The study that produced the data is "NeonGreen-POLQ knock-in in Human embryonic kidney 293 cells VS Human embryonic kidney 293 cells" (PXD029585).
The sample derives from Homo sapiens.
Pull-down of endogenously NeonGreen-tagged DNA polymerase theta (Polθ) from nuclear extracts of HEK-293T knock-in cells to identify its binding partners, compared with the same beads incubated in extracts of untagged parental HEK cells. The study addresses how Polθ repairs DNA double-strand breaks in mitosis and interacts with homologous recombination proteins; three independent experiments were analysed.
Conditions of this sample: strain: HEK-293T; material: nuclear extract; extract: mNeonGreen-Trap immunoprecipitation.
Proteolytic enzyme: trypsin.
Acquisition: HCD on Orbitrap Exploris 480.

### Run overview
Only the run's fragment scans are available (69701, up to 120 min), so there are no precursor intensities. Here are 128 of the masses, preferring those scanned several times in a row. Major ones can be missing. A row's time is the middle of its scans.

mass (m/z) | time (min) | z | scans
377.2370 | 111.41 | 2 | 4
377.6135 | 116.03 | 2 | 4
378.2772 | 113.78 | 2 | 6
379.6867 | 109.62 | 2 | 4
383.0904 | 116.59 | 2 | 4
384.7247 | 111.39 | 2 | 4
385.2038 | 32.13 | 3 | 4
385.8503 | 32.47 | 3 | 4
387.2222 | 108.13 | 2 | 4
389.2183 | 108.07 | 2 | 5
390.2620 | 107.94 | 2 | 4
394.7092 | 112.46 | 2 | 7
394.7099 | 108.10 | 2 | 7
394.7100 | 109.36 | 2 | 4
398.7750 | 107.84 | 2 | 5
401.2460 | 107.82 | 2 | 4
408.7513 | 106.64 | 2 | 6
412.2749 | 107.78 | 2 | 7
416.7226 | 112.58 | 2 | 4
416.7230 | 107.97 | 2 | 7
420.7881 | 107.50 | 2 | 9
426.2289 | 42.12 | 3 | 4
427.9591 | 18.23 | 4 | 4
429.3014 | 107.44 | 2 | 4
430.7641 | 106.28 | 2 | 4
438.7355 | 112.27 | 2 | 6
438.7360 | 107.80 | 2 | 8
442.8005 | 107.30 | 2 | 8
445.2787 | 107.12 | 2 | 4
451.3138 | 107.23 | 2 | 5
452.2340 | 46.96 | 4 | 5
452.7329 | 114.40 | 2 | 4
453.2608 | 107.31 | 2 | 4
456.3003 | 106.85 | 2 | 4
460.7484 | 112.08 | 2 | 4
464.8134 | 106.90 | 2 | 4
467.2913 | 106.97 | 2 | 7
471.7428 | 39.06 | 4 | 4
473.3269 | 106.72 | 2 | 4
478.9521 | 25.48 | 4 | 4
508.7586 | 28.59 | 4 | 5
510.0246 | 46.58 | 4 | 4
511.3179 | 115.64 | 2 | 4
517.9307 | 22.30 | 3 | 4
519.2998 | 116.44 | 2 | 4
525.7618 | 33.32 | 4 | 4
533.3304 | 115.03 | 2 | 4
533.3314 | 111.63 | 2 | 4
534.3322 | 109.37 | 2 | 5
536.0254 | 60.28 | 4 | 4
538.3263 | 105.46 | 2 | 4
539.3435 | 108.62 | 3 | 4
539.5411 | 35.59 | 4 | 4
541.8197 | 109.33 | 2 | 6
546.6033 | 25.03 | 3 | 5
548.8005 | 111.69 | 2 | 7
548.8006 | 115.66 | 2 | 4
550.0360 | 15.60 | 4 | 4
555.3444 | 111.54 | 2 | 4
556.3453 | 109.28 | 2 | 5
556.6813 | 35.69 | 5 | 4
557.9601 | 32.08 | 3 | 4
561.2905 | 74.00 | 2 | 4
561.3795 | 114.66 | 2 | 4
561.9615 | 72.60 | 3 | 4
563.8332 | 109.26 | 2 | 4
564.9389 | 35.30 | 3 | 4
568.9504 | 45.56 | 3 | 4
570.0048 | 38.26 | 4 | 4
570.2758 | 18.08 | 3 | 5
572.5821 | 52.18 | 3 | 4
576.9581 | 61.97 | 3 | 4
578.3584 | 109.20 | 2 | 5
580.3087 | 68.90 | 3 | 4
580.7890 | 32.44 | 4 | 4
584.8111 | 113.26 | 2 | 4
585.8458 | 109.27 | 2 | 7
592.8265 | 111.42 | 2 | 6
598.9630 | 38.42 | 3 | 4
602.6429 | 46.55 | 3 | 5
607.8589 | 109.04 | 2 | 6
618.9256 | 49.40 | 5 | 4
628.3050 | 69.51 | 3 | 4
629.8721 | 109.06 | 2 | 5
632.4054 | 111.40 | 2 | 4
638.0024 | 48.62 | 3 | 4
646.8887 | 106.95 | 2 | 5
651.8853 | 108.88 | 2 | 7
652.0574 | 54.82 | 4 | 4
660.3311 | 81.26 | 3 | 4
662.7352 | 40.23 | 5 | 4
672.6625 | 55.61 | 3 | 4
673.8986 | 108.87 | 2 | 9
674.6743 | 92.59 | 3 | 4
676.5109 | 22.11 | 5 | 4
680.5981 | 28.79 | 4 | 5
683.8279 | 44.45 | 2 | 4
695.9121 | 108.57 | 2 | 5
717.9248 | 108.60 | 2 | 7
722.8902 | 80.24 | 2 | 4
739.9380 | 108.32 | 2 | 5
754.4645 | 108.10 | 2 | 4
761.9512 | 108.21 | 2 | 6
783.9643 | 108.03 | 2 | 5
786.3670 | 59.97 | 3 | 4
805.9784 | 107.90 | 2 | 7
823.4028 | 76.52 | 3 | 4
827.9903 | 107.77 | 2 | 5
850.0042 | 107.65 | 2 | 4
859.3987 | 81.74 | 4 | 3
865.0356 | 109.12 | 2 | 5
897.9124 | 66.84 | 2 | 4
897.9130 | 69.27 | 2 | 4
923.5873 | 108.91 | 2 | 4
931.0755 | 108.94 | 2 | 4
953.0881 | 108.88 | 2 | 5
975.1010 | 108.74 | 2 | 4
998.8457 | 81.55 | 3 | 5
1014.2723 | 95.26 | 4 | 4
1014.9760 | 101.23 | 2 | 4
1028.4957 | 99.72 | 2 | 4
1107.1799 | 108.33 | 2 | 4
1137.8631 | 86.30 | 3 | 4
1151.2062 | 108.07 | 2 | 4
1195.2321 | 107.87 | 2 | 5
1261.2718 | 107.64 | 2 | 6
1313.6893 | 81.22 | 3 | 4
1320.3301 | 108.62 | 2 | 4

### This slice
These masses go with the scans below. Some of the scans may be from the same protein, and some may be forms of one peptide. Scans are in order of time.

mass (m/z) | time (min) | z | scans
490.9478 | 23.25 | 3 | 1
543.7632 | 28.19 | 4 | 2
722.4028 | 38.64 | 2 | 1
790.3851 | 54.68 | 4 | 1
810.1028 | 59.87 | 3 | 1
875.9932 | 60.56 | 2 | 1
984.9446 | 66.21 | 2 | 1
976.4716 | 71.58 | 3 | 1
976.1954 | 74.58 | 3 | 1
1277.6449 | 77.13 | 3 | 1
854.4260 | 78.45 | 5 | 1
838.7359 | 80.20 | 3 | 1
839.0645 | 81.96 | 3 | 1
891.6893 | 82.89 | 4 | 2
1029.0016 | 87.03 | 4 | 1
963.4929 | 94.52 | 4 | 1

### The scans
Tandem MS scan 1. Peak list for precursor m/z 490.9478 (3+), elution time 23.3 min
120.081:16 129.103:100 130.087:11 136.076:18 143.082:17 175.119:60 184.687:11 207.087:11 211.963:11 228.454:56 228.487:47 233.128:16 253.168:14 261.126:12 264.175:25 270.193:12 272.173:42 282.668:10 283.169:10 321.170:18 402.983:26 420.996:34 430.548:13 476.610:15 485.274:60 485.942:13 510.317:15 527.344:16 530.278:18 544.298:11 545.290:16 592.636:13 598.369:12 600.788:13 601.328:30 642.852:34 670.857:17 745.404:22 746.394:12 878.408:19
Candidates, best first:
1. LRNTPYQAPVRR - firm, 99%
Protein: Nuclear pore complex protein Nup153 (NUP153, P49790)
What each peak is: 175.119 y1; 485.274 b4; 601.328 y10++; 264.175 y4++; 745.404 b6; 136.076 Y immonium; 670.857 y11-NH3++; 527.344 y4; 510.317 y4-NH3; 253.168 b2-NH3; 598.369 y5; 270.193 b2; 544.298 y9++; 282.668 b5-H2O++

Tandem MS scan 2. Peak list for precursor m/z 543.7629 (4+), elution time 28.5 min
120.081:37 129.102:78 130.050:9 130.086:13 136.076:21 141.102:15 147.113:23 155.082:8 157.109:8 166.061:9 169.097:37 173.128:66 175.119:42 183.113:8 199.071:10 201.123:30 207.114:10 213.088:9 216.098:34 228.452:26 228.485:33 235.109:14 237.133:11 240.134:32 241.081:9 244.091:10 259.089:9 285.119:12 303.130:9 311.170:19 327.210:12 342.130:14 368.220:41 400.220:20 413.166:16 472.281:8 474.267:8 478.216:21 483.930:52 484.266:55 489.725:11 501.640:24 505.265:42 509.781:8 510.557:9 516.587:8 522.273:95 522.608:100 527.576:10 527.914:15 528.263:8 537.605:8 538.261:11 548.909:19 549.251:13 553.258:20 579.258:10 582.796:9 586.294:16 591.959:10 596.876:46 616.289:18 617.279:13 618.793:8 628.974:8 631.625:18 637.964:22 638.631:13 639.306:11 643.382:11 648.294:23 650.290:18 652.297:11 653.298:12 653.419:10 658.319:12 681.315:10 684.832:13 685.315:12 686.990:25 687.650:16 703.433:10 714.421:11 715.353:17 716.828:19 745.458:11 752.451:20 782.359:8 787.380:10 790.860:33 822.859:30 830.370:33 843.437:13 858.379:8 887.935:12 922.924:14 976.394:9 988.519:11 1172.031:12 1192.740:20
Candidates, best first: unassigned

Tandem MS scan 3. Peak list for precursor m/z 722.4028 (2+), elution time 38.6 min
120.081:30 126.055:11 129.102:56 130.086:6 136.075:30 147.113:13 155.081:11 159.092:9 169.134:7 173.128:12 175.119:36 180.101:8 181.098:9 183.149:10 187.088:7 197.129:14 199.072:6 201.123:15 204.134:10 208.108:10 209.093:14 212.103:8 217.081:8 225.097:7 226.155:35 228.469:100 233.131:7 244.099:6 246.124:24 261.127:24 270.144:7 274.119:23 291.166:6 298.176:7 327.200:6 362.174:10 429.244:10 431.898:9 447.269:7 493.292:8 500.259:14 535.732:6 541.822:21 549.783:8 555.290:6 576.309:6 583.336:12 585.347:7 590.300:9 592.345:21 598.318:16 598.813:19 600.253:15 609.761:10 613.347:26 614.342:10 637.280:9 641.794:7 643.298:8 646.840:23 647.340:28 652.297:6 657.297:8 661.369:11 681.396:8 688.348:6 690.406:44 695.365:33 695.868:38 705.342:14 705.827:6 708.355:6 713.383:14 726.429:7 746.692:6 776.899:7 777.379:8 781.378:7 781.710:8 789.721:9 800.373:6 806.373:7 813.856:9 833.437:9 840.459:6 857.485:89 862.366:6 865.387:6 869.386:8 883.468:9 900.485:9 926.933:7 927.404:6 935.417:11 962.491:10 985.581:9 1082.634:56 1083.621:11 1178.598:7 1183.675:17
Candidates, best first:
1. LM(+15.99)TPKPVSIATNR - firm, 99%
Protein: Nuclear pore complex protein Nup153 (NUP153, P49790)
What each peak is: 857.485 y8; 1082.634 y10; 690.406 p-CH4SO++; 175.119 y1; 261.127 b2; 592.345 y11++; 541.822 y10++; 1183.675 y11; 197.129 b2-CH4SO; 583.336 y11-H2O++; 661.369 y6; 362.174 b3; 429.244 y8++; 985.581 y9; 493.292 y9++; 298.176 b3-CH4SO; 233.131 a2; 327.200 internal TPK; 840.459 y8-NH3

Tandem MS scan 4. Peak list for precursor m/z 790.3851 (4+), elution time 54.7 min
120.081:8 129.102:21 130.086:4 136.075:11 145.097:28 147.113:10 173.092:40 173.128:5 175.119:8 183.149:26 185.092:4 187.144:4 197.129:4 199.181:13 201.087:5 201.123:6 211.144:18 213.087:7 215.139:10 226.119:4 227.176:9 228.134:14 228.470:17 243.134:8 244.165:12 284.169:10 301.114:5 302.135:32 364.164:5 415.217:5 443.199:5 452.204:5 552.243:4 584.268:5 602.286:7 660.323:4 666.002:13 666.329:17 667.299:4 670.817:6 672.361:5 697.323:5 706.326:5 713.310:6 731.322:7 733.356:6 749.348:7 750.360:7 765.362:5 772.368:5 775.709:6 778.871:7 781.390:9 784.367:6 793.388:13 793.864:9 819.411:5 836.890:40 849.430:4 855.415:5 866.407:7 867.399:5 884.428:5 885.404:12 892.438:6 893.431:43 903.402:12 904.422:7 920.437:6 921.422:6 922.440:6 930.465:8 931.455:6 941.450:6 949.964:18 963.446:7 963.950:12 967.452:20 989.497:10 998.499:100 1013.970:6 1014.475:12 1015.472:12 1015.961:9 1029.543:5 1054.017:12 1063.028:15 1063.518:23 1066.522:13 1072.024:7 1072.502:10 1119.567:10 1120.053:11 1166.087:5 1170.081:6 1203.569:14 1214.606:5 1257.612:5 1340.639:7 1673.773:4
Candidates, best first:
1. TAELSGSSSTLEPIISSSAHHVTTVNSTNCK - firm, 99%
Protein: Nuclear pore complex protein Nup153 (NUP153, P49790)
What each peak is: 998.499 y19++; 893.431 y17++; 836.890 y16++; 173.092 b2; 302.135 b3; 145.097 a2; 183.149 internal PI-CO; 129.102 y1-H2O; 967.452 y9; 211.144 internal PI; 949.964 y18++; 1063.028 y20++; 1203.569 y11; 793.388 y15++; 666.002 y19+++; 1066.522 y10; 199.181 internal II-CO; 1054.017 y20-H2O++; 903.402 b10-H2O; 215.139 internal TL; 989.497 y19-H2O++; 1119.567 y21++; 147.113 y1; 227.176 internal II; 243.134 internal EL; 1340.639 y12; 866.407 y8; 602.286 y11++; 784.367 y15-H2O++; 1170.081 y22++; 941.450 y18-NH3++; 921.422 b10; 201.123 internal LS; 670.817 y12++; 201.087 internal AE; 415.217 b4; 765.362 y7; 173.128 internal LS-CO; 697.323 y13-H2O++; 364.164 y3; 884.428 y17-H2O++; 197.129 internal TL-H2O; 130.086 y1-NH3; 552.243 y5; 187.144 internal TL-CO

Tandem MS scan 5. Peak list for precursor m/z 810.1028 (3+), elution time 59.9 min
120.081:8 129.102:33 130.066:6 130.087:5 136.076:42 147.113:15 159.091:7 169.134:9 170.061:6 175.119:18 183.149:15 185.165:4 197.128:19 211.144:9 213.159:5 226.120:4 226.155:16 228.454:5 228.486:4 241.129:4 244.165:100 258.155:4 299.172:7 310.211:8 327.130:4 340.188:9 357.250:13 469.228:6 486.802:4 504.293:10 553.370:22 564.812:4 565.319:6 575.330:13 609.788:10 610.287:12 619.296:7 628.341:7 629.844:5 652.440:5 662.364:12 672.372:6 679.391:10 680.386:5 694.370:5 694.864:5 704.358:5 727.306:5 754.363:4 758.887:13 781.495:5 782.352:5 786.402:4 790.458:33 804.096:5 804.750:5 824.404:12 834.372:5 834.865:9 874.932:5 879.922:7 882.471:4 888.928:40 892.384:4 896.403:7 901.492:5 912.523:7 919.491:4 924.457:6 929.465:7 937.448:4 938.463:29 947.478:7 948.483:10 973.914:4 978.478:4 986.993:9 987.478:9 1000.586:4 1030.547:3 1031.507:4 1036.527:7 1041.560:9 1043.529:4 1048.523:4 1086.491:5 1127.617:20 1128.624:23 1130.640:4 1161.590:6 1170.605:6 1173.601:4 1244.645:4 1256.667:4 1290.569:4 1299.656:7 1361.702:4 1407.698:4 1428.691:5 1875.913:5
Candidates, best first:
1. TRFVASKPLEEEEMEVPVLPK - good, 90%
Protein: Nuclear pore complex protein Nup153 (NUP153, P49790)
What each peak is: 244.165 y2; 888.928 b15++; 129.102 y1-H2O; 790.458 b7; 938.463 b16++; 553.370 y5; 197.128 internal VP; 226.155 y2-H2O; 147.113 y1; 183.149 internal PL-CO; 758.887 b13++; 357.250 y3; 575.330 b5; 662.364 b6; 824.404 b14++; 504.293 b4; 211.144 internal PL; 169.134 internal VP-CO; 1041.560 y9; 986.993 b17++; 340.188 internal PLE; 120.081 F immonium; 310.211 internal PVL; 912.523 y8; 879.922 b15-H2O++; 1036.527 b18++; 1299.656 y11; 929.465 b16-H2O++; 565.319 b10++; 1170.605 y10; 469.228 internal PLEE; 1875.913 b16; 694.370 b12++; 629.844 b11++; 804.096 p-H2O+++; 1428.691 y12; 213.159 internal VL; 652.440 y6; 130.087 y1-NH3; 1000.586 b9; 258.155 b2; 185.165 internal VL-CO; 241.129 b2-NH3; 978.478 b17-NH3++

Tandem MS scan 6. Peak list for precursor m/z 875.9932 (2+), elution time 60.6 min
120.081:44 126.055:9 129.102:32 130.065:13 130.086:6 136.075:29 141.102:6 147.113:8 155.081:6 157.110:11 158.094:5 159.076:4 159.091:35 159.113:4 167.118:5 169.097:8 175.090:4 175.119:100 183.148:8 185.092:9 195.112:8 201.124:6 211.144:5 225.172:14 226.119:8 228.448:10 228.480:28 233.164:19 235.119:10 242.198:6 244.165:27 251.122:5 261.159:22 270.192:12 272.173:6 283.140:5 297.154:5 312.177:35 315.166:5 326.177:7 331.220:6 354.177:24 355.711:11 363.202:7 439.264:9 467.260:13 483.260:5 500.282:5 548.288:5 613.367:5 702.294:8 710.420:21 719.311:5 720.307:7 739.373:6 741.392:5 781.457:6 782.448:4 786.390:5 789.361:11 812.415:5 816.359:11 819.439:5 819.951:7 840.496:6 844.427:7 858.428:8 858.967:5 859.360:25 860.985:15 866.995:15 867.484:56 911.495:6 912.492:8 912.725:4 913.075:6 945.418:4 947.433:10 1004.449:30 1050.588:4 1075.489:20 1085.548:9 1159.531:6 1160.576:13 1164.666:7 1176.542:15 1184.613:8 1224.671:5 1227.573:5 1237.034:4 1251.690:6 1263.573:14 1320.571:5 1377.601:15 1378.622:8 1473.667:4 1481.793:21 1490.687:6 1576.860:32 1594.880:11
Candidates, best first:
1. RIPSIVSSPLNSPLDR - firm, 99%
Protein: Nuclear pore complex protein Nup153 (NUP153, P49790)
What each peak is: 175.119 y1; 867.484 p-NH3++; 1576.860 b15; 1481.793 y14; 866.995 p-H2O++; 270.192 b2; 1594.880 y15; 157.110 y1-H2O; 1085.548 y10; 1184.613 y11; 1164.666 b11; 840.496 b8; 1251.690 b12; 242.198 a2; 911.495 y8; 483.260 y4-NH3; 158.094 y1-NH3; 500.282 y4; 741.392 y14++; 297.154 internal LNS-H2O; 315.166 internal LNS

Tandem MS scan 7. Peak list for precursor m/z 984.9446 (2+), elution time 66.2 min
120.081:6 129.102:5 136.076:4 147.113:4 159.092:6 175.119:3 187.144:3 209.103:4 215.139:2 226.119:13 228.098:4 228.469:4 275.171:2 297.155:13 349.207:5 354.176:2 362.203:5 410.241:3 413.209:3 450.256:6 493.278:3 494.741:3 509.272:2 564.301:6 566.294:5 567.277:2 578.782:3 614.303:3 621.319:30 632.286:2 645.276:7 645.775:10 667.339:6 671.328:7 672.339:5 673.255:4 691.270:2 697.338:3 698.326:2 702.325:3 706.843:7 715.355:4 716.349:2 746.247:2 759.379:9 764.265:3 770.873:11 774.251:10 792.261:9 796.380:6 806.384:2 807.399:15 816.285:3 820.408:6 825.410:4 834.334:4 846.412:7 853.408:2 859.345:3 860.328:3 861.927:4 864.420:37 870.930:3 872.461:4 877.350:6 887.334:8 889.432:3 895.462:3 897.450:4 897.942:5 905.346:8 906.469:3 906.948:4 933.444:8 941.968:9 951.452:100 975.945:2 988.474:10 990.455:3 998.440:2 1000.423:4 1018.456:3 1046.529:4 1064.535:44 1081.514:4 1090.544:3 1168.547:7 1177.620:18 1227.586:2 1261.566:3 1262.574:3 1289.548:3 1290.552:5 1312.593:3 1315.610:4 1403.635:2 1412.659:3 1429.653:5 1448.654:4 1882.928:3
Candidates, best first: not identified

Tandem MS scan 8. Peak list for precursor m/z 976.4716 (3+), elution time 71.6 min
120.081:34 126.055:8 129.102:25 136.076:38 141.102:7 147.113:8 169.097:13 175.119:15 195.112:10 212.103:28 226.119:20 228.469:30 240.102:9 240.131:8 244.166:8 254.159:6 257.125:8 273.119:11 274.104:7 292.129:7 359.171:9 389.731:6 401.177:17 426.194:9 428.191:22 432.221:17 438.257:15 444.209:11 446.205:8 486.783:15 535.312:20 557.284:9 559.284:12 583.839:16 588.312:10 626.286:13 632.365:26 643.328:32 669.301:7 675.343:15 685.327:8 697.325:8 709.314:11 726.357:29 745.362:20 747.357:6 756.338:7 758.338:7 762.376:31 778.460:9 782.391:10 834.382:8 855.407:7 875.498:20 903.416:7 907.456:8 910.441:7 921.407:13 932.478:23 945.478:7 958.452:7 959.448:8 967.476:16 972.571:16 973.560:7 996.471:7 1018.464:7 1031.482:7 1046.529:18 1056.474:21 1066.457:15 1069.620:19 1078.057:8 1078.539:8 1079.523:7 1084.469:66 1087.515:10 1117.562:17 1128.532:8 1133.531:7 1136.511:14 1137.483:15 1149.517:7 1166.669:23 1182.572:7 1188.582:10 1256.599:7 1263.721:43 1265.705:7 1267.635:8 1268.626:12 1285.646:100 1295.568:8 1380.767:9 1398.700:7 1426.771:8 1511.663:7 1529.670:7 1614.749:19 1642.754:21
Candidates, best first:
1. EQRESGFSYPNFSLPAANGLSSGVGGGGGK - firm, 99%
Protein: Nuclear pore complex protein Nup153 (NUP153, P49790)
What each peak is: 1285.646 y16; 1084.469 b9; 136.076 Y immonium; 120.081 F immonium; 643.328 y16++; 762.376 y10; 129.102 y1-H2O; 932.478 y12; 1056.474 a9; 1642.754 b14; 1614.749 a14; 1046.529 y13; 432.221 y6; 1117.562 y14; 675.343 y9; 1066.457 b9-H2O; 921.407 b8; 1268.626 y16-NH3; 559.284 y14++; 588.312 y8; 359.171 internal PNF; 1267.635 y16-H2O; 147.113 y1; 446.205 internal PNFS; 1295.568 b11; 834.382 b7; 257.125 internal AAN; 292.129 internal SGF; 756.338 b13-H2O++; 274.104 internal ESG; 1529.670 b13; 1018.464 b19-NH3++; 669.301 b6-H2O; 1511.663 b13-H2O

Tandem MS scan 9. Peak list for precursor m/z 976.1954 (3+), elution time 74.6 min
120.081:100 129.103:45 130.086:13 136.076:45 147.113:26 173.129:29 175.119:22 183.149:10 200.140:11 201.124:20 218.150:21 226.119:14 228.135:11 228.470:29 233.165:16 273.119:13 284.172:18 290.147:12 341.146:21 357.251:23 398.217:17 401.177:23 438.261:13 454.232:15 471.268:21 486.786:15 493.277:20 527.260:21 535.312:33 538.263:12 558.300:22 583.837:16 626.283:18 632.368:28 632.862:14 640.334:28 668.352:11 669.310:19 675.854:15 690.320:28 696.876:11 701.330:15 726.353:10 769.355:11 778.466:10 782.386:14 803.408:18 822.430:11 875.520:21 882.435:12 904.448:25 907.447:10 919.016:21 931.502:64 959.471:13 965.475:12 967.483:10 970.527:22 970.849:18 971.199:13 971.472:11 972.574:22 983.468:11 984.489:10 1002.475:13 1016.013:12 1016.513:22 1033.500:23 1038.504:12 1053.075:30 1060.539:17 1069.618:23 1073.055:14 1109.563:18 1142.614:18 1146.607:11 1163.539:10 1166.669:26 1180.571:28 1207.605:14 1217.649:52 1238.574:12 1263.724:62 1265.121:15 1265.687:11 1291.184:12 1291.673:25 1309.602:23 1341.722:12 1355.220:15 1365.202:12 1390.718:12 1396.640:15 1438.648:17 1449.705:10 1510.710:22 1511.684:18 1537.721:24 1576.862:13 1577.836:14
Candidates, best first:
1. RIPSIVSSPLNSPLDRSGIDITDFQAK - tentative, 60%
Protein: Nuclear pore complex protein Nup153 (NUP153, P49790), if the peptide is right
What each peak is: 120.081 F immonium; 1217.649 b23++; 129.103 y1-H2O; 1053.075 b20++; 147.113 y1; 970.527 p-NH3+++; 175.119 b3-H2O++; 218.150 y2; 201.124 y2-NH3; 493.277 y4; 675.854 y12++; 1355.220 b25++; 130.086 y1-NH3; 1576.862 b15; 1291.184 b24++; 1390.718 b26++; 200.140 y2-H2O; 822.430 y7

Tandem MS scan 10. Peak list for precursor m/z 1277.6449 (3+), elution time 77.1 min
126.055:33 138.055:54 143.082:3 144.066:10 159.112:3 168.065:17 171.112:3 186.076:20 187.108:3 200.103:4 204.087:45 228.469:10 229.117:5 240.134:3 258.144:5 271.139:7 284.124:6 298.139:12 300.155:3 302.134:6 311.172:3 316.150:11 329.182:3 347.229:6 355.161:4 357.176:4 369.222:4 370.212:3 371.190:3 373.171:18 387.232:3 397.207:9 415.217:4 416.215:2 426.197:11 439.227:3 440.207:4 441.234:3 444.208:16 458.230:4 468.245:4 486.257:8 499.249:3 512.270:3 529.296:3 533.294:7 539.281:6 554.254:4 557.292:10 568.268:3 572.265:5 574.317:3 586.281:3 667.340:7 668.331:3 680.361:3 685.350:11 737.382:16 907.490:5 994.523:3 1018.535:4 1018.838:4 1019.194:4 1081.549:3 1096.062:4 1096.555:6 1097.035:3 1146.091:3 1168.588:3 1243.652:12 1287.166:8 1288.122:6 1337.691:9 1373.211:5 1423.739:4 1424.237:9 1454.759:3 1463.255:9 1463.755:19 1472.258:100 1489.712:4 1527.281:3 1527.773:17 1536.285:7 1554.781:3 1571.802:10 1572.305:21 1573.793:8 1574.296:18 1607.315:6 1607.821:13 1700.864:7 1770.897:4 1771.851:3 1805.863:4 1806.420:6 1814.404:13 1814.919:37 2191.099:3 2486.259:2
Candidates, best first: unassigned

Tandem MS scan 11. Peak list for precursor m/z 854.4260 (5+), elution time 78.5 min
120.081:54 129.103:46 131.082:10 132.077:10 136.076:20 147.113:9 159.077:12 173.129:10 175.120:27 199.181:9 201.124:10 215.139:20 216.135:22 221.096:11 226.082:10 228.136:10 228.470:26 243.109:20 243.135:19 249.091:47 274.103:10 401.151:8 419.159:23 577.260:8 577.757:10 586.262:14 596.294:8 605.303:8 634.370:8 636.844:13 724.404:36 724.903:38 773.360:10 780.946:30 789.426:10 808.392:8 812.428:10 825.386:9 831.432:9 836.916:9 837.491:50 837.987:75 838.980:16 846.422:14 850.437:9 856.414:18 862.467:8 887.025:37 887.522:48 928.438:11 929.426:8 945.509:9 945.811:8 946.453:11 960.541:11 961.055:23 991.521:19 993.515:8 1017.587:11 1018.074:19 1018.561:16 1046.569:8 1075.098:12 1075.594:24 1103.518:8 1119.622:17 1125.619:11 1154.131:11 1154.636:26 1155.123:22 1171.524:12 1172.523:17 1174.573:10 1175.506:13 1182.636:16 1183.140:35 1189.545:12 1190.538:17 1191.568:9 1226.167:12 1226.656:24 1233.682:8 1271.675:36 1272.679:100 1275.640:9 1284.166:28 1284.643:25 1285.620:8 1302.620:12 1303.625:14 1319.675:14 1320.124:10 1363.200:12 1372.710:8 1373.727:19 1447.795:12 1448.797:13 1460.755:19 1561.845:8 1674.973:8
Candidates, best first:
1. LESKPSNGDSSSINQSADSGGTDNFVLISQLKEEVMSLKR - firm, 99%
Protein: Protein FAM76B (FAM76B, Q5HYJ3)
What each peak is: 837.987 y14++ M+1; 120.081 F immonium; 837.491 y14++; 887.522 y15++ M+1; 724.903 y12++ M+1; 887.025 y15++; 724.404 y12++; 1183.140 y21++ M+1; 780.946 y13++; 175.120 y1; 1154.636 y20++ M+1; 1075.594 y18++ M+1; 215.139 a2; 243.135 b2; 991.521 y8; 1172.523 b12-NH3; 1119.622 y9; 1182.636 y21++; 586.262 b12-H2O++; 1303.625 b13 M+1; 1448.797 y12 M+1; 1171.524 b12-H2O; 1189.545 b12; 1075.098 y18++; 1302.620 b13; 1447.795 y12; 1226.167 y22++; 1154.131 y20++; 960.541 y16++; 1125.619 y19++; 1017.587 y17++; 928.438 b9; 274.103 internal SAD; 634.370 y5; 862.467 y7

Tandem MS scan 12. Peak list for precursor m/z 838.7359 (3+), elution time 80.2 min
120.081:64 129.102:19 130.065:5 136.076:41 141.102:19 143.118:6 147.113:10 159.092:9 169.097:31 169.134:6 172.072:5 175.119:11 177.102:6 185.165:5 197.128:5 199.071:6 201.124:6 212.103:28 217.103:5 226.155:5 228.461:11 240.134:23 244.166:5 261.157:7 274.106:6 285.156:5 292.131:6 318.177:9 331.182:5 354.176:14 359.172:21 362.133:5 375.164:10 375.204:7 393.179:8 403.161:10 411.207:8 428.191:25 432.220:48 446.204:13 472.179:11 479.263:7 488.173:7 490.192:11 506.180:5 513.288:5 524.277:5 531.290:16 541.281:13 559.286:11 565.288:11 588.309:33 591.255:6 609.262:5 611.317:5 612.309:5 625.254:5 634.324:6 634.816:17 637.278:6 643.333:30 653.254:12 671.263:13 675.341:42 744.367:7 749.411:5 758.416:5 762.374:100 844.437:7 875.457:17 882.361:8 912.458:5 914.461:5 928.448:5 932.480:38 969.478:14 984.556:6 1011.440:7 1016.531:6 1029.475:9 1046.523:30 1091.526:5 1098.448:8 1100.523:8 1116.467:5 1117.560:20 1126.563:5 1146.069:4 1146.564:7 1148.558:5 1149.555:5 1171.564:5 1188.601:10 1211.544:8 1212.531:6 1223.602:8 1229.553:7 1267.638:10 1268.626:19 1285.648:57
Against scan 8, the neutral mass is about 413.21 Da lighter. Shared peaks include scan 8's y9, y10, y12, y13, y14, y14++, y16 and y16++. Shifted by that mass: scan 8's b9 to 671.263 (b6 here), b11 to 882.361 (b8 here), b13 to 1116.467 (b10 here), b14 to 1229.553 (b11 here).
Candidates, best first:
1. ESGFSYPNFSLPAANGLSSGVGGGGGK - firm, 99%
Protein: Nuclear pore complex protein Nup153 (NUP153, P49790)
What each peak is: 762.374 y10; 120.081 F immonium; 1285.648 y16; 432.220 y6; 675.341 y9; 136.076 Y immonium; 932.480 y12; 588.309 y8; 169.097 internal PA; 1046.523 y13; 643.333 y16++; 212.103 internal PN; 240.134 internal PAA; 359.172 internal PNF; 1117.560 y14; 1268.626 y16-NH3; 129.102 y1-H2O; 141.102 internal PA-CO; 634.816 y16-NH3++; 875.457 y11; 531.290 y7; 354.176 internal PAAN; 446.204 internal PNFS; 671.263 b6; 653.254 b6-H2O; 559.286 y14++; 490.192 b5-H2O; 403.161 b4-H2O; 375.164 internal YPN; 1188.601 y15; 1267.638 y16-H2O; 147.113 y1; 318.177 y4; 1211.544 b11-H2O; 1098.448 b10-H2O; 1100.523 y14-NH3; 882.361 b8; 375.204 y5; 261.157 y3; 744.367 y10-H2O; 1229.553 b11; 1212.531 b11-NH3; 634.324 y16-H2O++; 292.131 internal SGF; 201.124 internal SL; 274.106 b3; 199.071 b2-H2O; 1171.564 y15-NH3; 172.072 internal NG; 1149.555 y25++; 285.156 internal NGL; 1116.467 b10; 914.461 y12-H2O

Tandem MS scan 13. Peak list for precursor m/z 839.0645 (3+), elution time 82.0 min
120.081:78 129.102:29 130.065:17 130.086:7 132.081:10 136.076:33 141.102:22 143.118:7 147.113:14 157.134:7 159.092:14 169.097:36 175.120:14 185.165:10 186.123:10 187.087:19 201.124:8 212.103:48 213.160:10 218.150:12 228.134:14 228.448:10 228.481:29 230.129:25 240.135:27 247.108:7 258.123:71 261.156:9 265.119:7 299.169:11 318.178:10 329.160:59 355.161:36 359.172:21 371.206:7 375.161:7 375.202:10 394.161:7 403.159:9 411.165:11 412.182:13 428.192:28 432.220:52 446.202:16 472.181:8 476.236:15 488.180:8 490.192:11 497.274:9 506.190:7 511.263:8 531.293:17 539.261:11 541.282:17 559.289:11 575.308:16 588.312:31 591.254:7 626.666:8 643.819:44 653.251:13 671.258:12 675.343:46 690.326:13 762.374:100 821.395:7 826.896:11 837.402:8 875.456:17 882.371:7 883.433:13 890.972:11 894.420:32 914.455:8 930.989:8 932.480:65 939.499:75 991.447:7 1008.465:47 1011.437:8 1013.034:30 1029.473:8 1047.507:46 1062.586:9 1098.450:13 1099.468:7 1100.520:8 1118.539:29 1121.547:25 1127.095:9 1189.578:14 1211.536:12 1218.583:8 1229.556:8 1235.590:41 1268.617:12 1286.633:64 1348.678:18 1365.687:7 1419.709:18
Relative to scan 12, the neutral mass is about 0.99 Da heavier. Recurring here: scan 12's y5, y6, y7, y8, y9, y10, y11 and y12. Shifted by that mass, divided by the ion's charge: scan 12's y13 to 1047.507, y14 to 1118.539, y15 to 1189.578, y16 to 1286.633, y16++ to 643.819.
Candidates, best first:
1. ESGFSYPNFSLPAAN(+0.98)GLSSGVGGGGGK - firm, 99%
Protein: Nuclear pore complex protein Nup153 (NUP153, P49790)
What each peak is: 762.374 y10; 120.081 F immonium; 932.480 y12; 1286.633 y16; 432.220 y6; 212.103 internal PN; 675.343 y9; 1047.507 y13; 643.819 y16++; 169.097 internal PA; 355.161 internal PAAN(+0.98); 136.076 Y immonium; 588.312 y8; 1118.539 y14; 129.102 y1-H2O; 240.135 internal PAA; 1121.547 y24++; 141.102 internal PA-CO; 359.172 internal PNF; 875.456 y11; 531.293 y7; 446.202 internal PNFS; 147.113 y1; 1189.578 y15; 653.251 b6-H2O; 1098.450 b10-H2O; 412.182 internal PAAN(+0.98)G; 1268.617 y16-H2O; 671.258 b6; 1211.536 b11-H2O; 490.192 b5-H2O; 559.289 internal PNFSL; 318.178 y4; 186.123 y2-H2O; 375.202 y5; 261.156 y3; 403.159 b4-H2O; 914.455 y12-H2O; 1229.556 b11; 1100.520 y14-H2O; 1011.437 b9-H2O; 201.124 internal SL; 882.371 b8; 130.086 y1-NH3

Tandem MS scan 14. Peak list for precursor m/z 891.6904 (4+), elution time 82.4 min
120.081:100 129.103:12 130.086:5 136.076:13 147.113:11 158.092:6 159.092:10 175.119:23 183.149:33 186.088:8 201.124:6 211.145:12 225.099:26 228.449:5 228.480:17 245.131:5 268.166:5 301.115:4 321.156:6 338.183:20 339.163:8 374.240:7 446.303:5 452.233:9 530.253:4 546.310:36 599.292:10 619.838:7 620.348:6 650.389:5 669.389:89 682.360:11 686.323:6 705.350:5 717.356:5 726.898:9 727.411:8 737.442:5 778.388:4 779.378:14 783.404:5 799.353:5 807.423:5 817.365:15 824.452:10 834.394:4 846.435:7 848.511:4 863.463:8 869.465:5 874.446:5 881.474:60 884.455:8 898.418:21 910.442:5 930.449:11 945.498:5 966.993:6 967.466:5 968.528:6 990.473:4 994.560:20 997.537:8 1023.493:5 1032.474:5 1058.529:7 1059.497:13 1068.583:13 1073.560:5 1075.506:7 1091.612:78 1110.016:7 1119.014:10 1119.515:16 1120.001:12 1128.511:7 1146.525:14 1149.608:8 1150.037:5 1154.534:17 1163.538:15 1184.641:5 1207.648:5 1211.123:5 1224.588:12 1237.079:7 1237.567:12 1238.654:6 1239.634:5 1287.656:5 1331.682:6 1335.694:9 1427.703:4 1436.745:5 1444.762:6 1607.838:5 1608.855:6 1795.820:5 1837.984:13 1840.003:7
Candidates, best first:
1. SHLNFSMLESPALHCQPSTSSAFPIGSSGFSLVK - firm, 99%
Protein: Nuclear pore complex protein Nup153 (NUP153, P49790)
What each peak is: 120.081 F immonium; 1091.612 y11; 881.474 y9; 546.310 y11++; 183.149 internal PI-CO; 225.099 b2; 898.418 b16++; 338.183 b3; 994.560 y10; 1154.534 b22-H2O++; 1119.515 b21-NH3++; 1163.538 b22++; 817.365 b7; 1146.525 b10; 1059.497 b9; 129.103 y1-H2O; 211.145 internal PI; 930.449 b8; 147.113 y1; 599.292 b5; 1119.014 b21-H2O++; 824.452 y8; 452.233 b4; 863.463 y9-H2O; 1128.511 b10-H2O; 1237.079 b23++; 1075.506 b20-H2O++; 619.838 y12++; 201.124 internal SL; 686.323 b6; 268.166 internal PIG; 799.353 b7-H2O; 650.389 y6; 1032.474 b19-NH3++; 446.303 y4; 807.423 y8-NH3; 130.086 y1-NH3; 1795.820 b16; 705.350 b13-H2O++; 245.131 internal ML; 834.394 b15++; 1427.703 b13; 990.473 b18++; 530.253 b9++

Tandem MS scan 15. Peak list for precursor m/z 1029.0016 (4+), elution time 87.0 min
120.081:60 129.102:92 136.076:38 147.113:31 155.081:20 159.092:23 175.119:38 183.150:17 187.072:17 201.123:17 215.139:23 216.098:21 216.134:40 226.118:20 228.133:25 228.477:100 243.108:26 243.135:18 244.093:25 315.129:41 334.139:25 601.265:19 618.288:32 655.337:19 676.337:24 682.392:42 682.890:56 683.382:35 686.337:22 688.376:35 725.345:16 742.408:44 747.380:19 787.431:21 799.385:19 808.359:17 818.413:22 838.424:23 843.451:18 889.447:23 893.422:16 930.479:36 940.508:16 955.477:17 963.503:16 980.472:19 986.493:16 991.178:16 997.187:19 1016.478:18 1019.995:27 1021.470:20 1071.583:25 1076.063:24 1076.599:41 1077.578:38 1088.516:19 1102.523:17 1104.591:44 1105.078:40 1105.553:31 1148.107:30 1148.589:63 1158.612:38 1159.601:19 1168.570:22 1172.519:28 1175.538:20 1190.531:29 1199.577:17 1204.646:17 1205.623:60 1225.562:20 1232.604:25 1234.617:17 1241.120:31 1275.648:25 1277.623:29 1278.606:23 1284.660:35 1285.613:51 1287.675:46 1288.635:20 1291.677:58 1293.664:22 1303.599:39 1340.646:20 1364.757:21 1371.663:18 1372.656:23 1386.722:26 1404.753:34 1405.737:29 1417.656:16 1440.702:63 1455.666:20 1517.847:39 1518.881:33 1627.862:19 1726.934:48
Candidates, best first:
1. LESKPSN(+0.98)GDSSSINQSADSGGTDNFVLISQLKEEVMSLK - fair, 75%
Protein: Protein FAM76B (FAM76B, Q5HYJ3), if the peptide is right
What each peak is: 129.102 y1-H2O; 120.081 F immonium; 1205.623 y22++; 1291.677 y11; 1285.613 b13-H2O; 1104.591 y20++; 1076.599 y9; 1517.847 y13; 1303.599 b13; 688.376 y6-H2O; 1284.660 y24++; 1404.753 y12; 147.113 y1; 1241.120 y23++; 1148.107 y21++; 1190.531 b12; 1172.519 b12-H2O; 1275.648 y24-H2O++; 1232.604 y23-NH3++; 1076.063 y19++; 215.139 a2; 216.098 internal GGT; 243.135 b2; 1371.663 p+++; 808.359 b16-NH3++; 1204.646 y10; 963.503 y8; 1417.656 b14

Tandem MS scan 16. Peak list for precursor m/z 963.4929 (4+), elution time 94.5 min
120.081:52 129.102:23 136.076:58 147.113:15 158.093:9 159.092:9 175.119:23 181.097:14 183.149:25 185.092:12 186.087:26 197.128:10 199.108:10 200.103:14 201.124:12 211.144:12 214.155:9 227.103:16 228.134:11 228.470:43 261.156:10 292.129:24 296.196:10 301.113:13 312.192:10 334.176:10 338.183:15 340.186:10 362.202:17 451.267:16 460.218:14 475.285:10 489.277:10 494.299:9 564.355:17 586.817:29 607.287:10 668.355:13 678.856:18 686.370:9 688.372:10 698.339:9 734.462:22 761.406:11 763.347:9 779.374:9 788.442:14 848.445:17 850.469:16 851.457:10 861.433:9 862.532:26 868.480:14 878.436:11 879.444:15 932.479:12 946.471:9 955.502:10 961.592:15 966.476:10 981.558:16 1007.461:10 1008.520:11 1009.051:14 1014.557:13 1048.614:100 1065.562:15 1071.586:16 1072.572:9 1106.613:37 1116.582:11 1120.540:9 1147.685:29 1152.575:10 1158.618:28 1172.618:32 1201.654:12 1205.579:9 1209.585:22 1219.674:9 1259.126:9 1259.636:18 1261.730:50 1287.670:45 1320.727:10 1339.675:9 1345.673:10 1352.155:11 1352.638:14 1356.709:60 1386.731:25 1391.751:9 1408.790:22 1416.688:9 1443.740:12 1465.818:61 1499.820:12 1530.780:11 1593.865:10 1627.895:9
Candidates, best first:
1. ISLPITSSSLPTFNFSSPEITTSSPSPINSSQALTNK - good, 90%
Protein: Nuclear pore complex protein Nup153 (NUP153, P49790)
What each peak is: 1356.709 y13; 120.081 F immonium; 1172.618 y11; 586.817 y11++; 129.102 y1-H2O; 678.856 y13++; 1259.636 y12; 362.202 y3; 848.445 y8; 981.558 b10-H2O; 147.113 y1; 460.218 internal PTFN; 868.480 b9-H2O; 201.124 b2; 1443.740 y14; 761.406 y7; 1530.780 y15; 296.196 b3-H2O; 340.186 internal PEI; 261.156 y2; 607.287 internal PTFNF; 312.192 internal PIT; 475.285 y4; 1339.675 y13-NH3
Likely co-fragmented peptide: GLYQGFNVSVQGIIIYR, charge 2, m/z 964.03; its peaks: 175.119 y1; 334.176 b3; 338.183 y2; 451.267 y3; 1048.614 y9; 1147.685 y10; 1261.730 y11; 1408.790 y12; 1465.818 y13; 1593.865 y14

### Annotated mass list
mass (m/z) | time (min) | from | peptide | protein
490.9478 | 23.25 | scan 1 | LRNTPYQAPVRR | NUP153
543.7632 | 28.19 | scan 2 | unknown | -
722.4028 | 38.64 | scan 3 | LM(+15.99)TPKPVSIATNR | NUP153
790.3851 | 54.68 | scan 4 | TAELSGSSSTLEPIISSSAHHVTTVNSTNCK | NUP153
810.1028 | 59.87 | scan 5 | TRFVASKPLEEEEMEVPVLPK | NUP153
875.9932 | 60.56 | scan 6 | RIPSIVSSPLNSPLDR | NUP153
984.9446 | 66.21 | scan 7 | unknown | -
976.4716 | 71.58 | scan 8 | EQRESGFSYPNFSLPAANGLSSGVGGGGGK | NUP153
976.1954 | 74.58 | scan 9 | RIPSIVSSPLNSPLDRSGIDITDFQAK (uncertain) | NUP153, if the peptide is right
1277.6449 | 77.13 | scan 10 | unknown | -
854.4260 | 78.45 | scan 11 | LESKPSNGDSSSINQSADSGGTDNFVLISQLKEEVMSLKR | FAM76B
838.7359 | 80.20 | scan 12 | ESGFSYPNFSLPAANGLSSGVGGGGGK | NUP153
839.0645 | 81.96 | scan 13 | ESGFSYPNFSLPAAN(+0.98)GLSSGVGGGGGK | NUP153
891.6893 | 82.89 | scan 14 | SHLNFSMLESPALHCQPSTSSAFPIGSSGFSLVK | NUP153
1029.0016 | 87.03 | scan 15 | LESKPSN(+0.98)GDSSSINQSADSGGTDNFVLISQLKEEVMSLK (uncertain) | FAM76B, if the peptide is right
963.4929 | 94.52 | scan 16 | ISLPITSSSLPTFNFSSPEITTSSPSPINSSQALTNK | NUP153

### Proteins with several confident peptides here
- Scans 1, 3, 4, 5, 6, 8, 12, 13, 14 and 16: 9 peptides of Nuclear pore complex protein Nup153 (NUP153, P49790). These scans cover residues 134-167, 278-289, 327-342, 367-379, 419-448, 454-511 and 556-586 of its 1475 residues. Scan 9 may belong here too.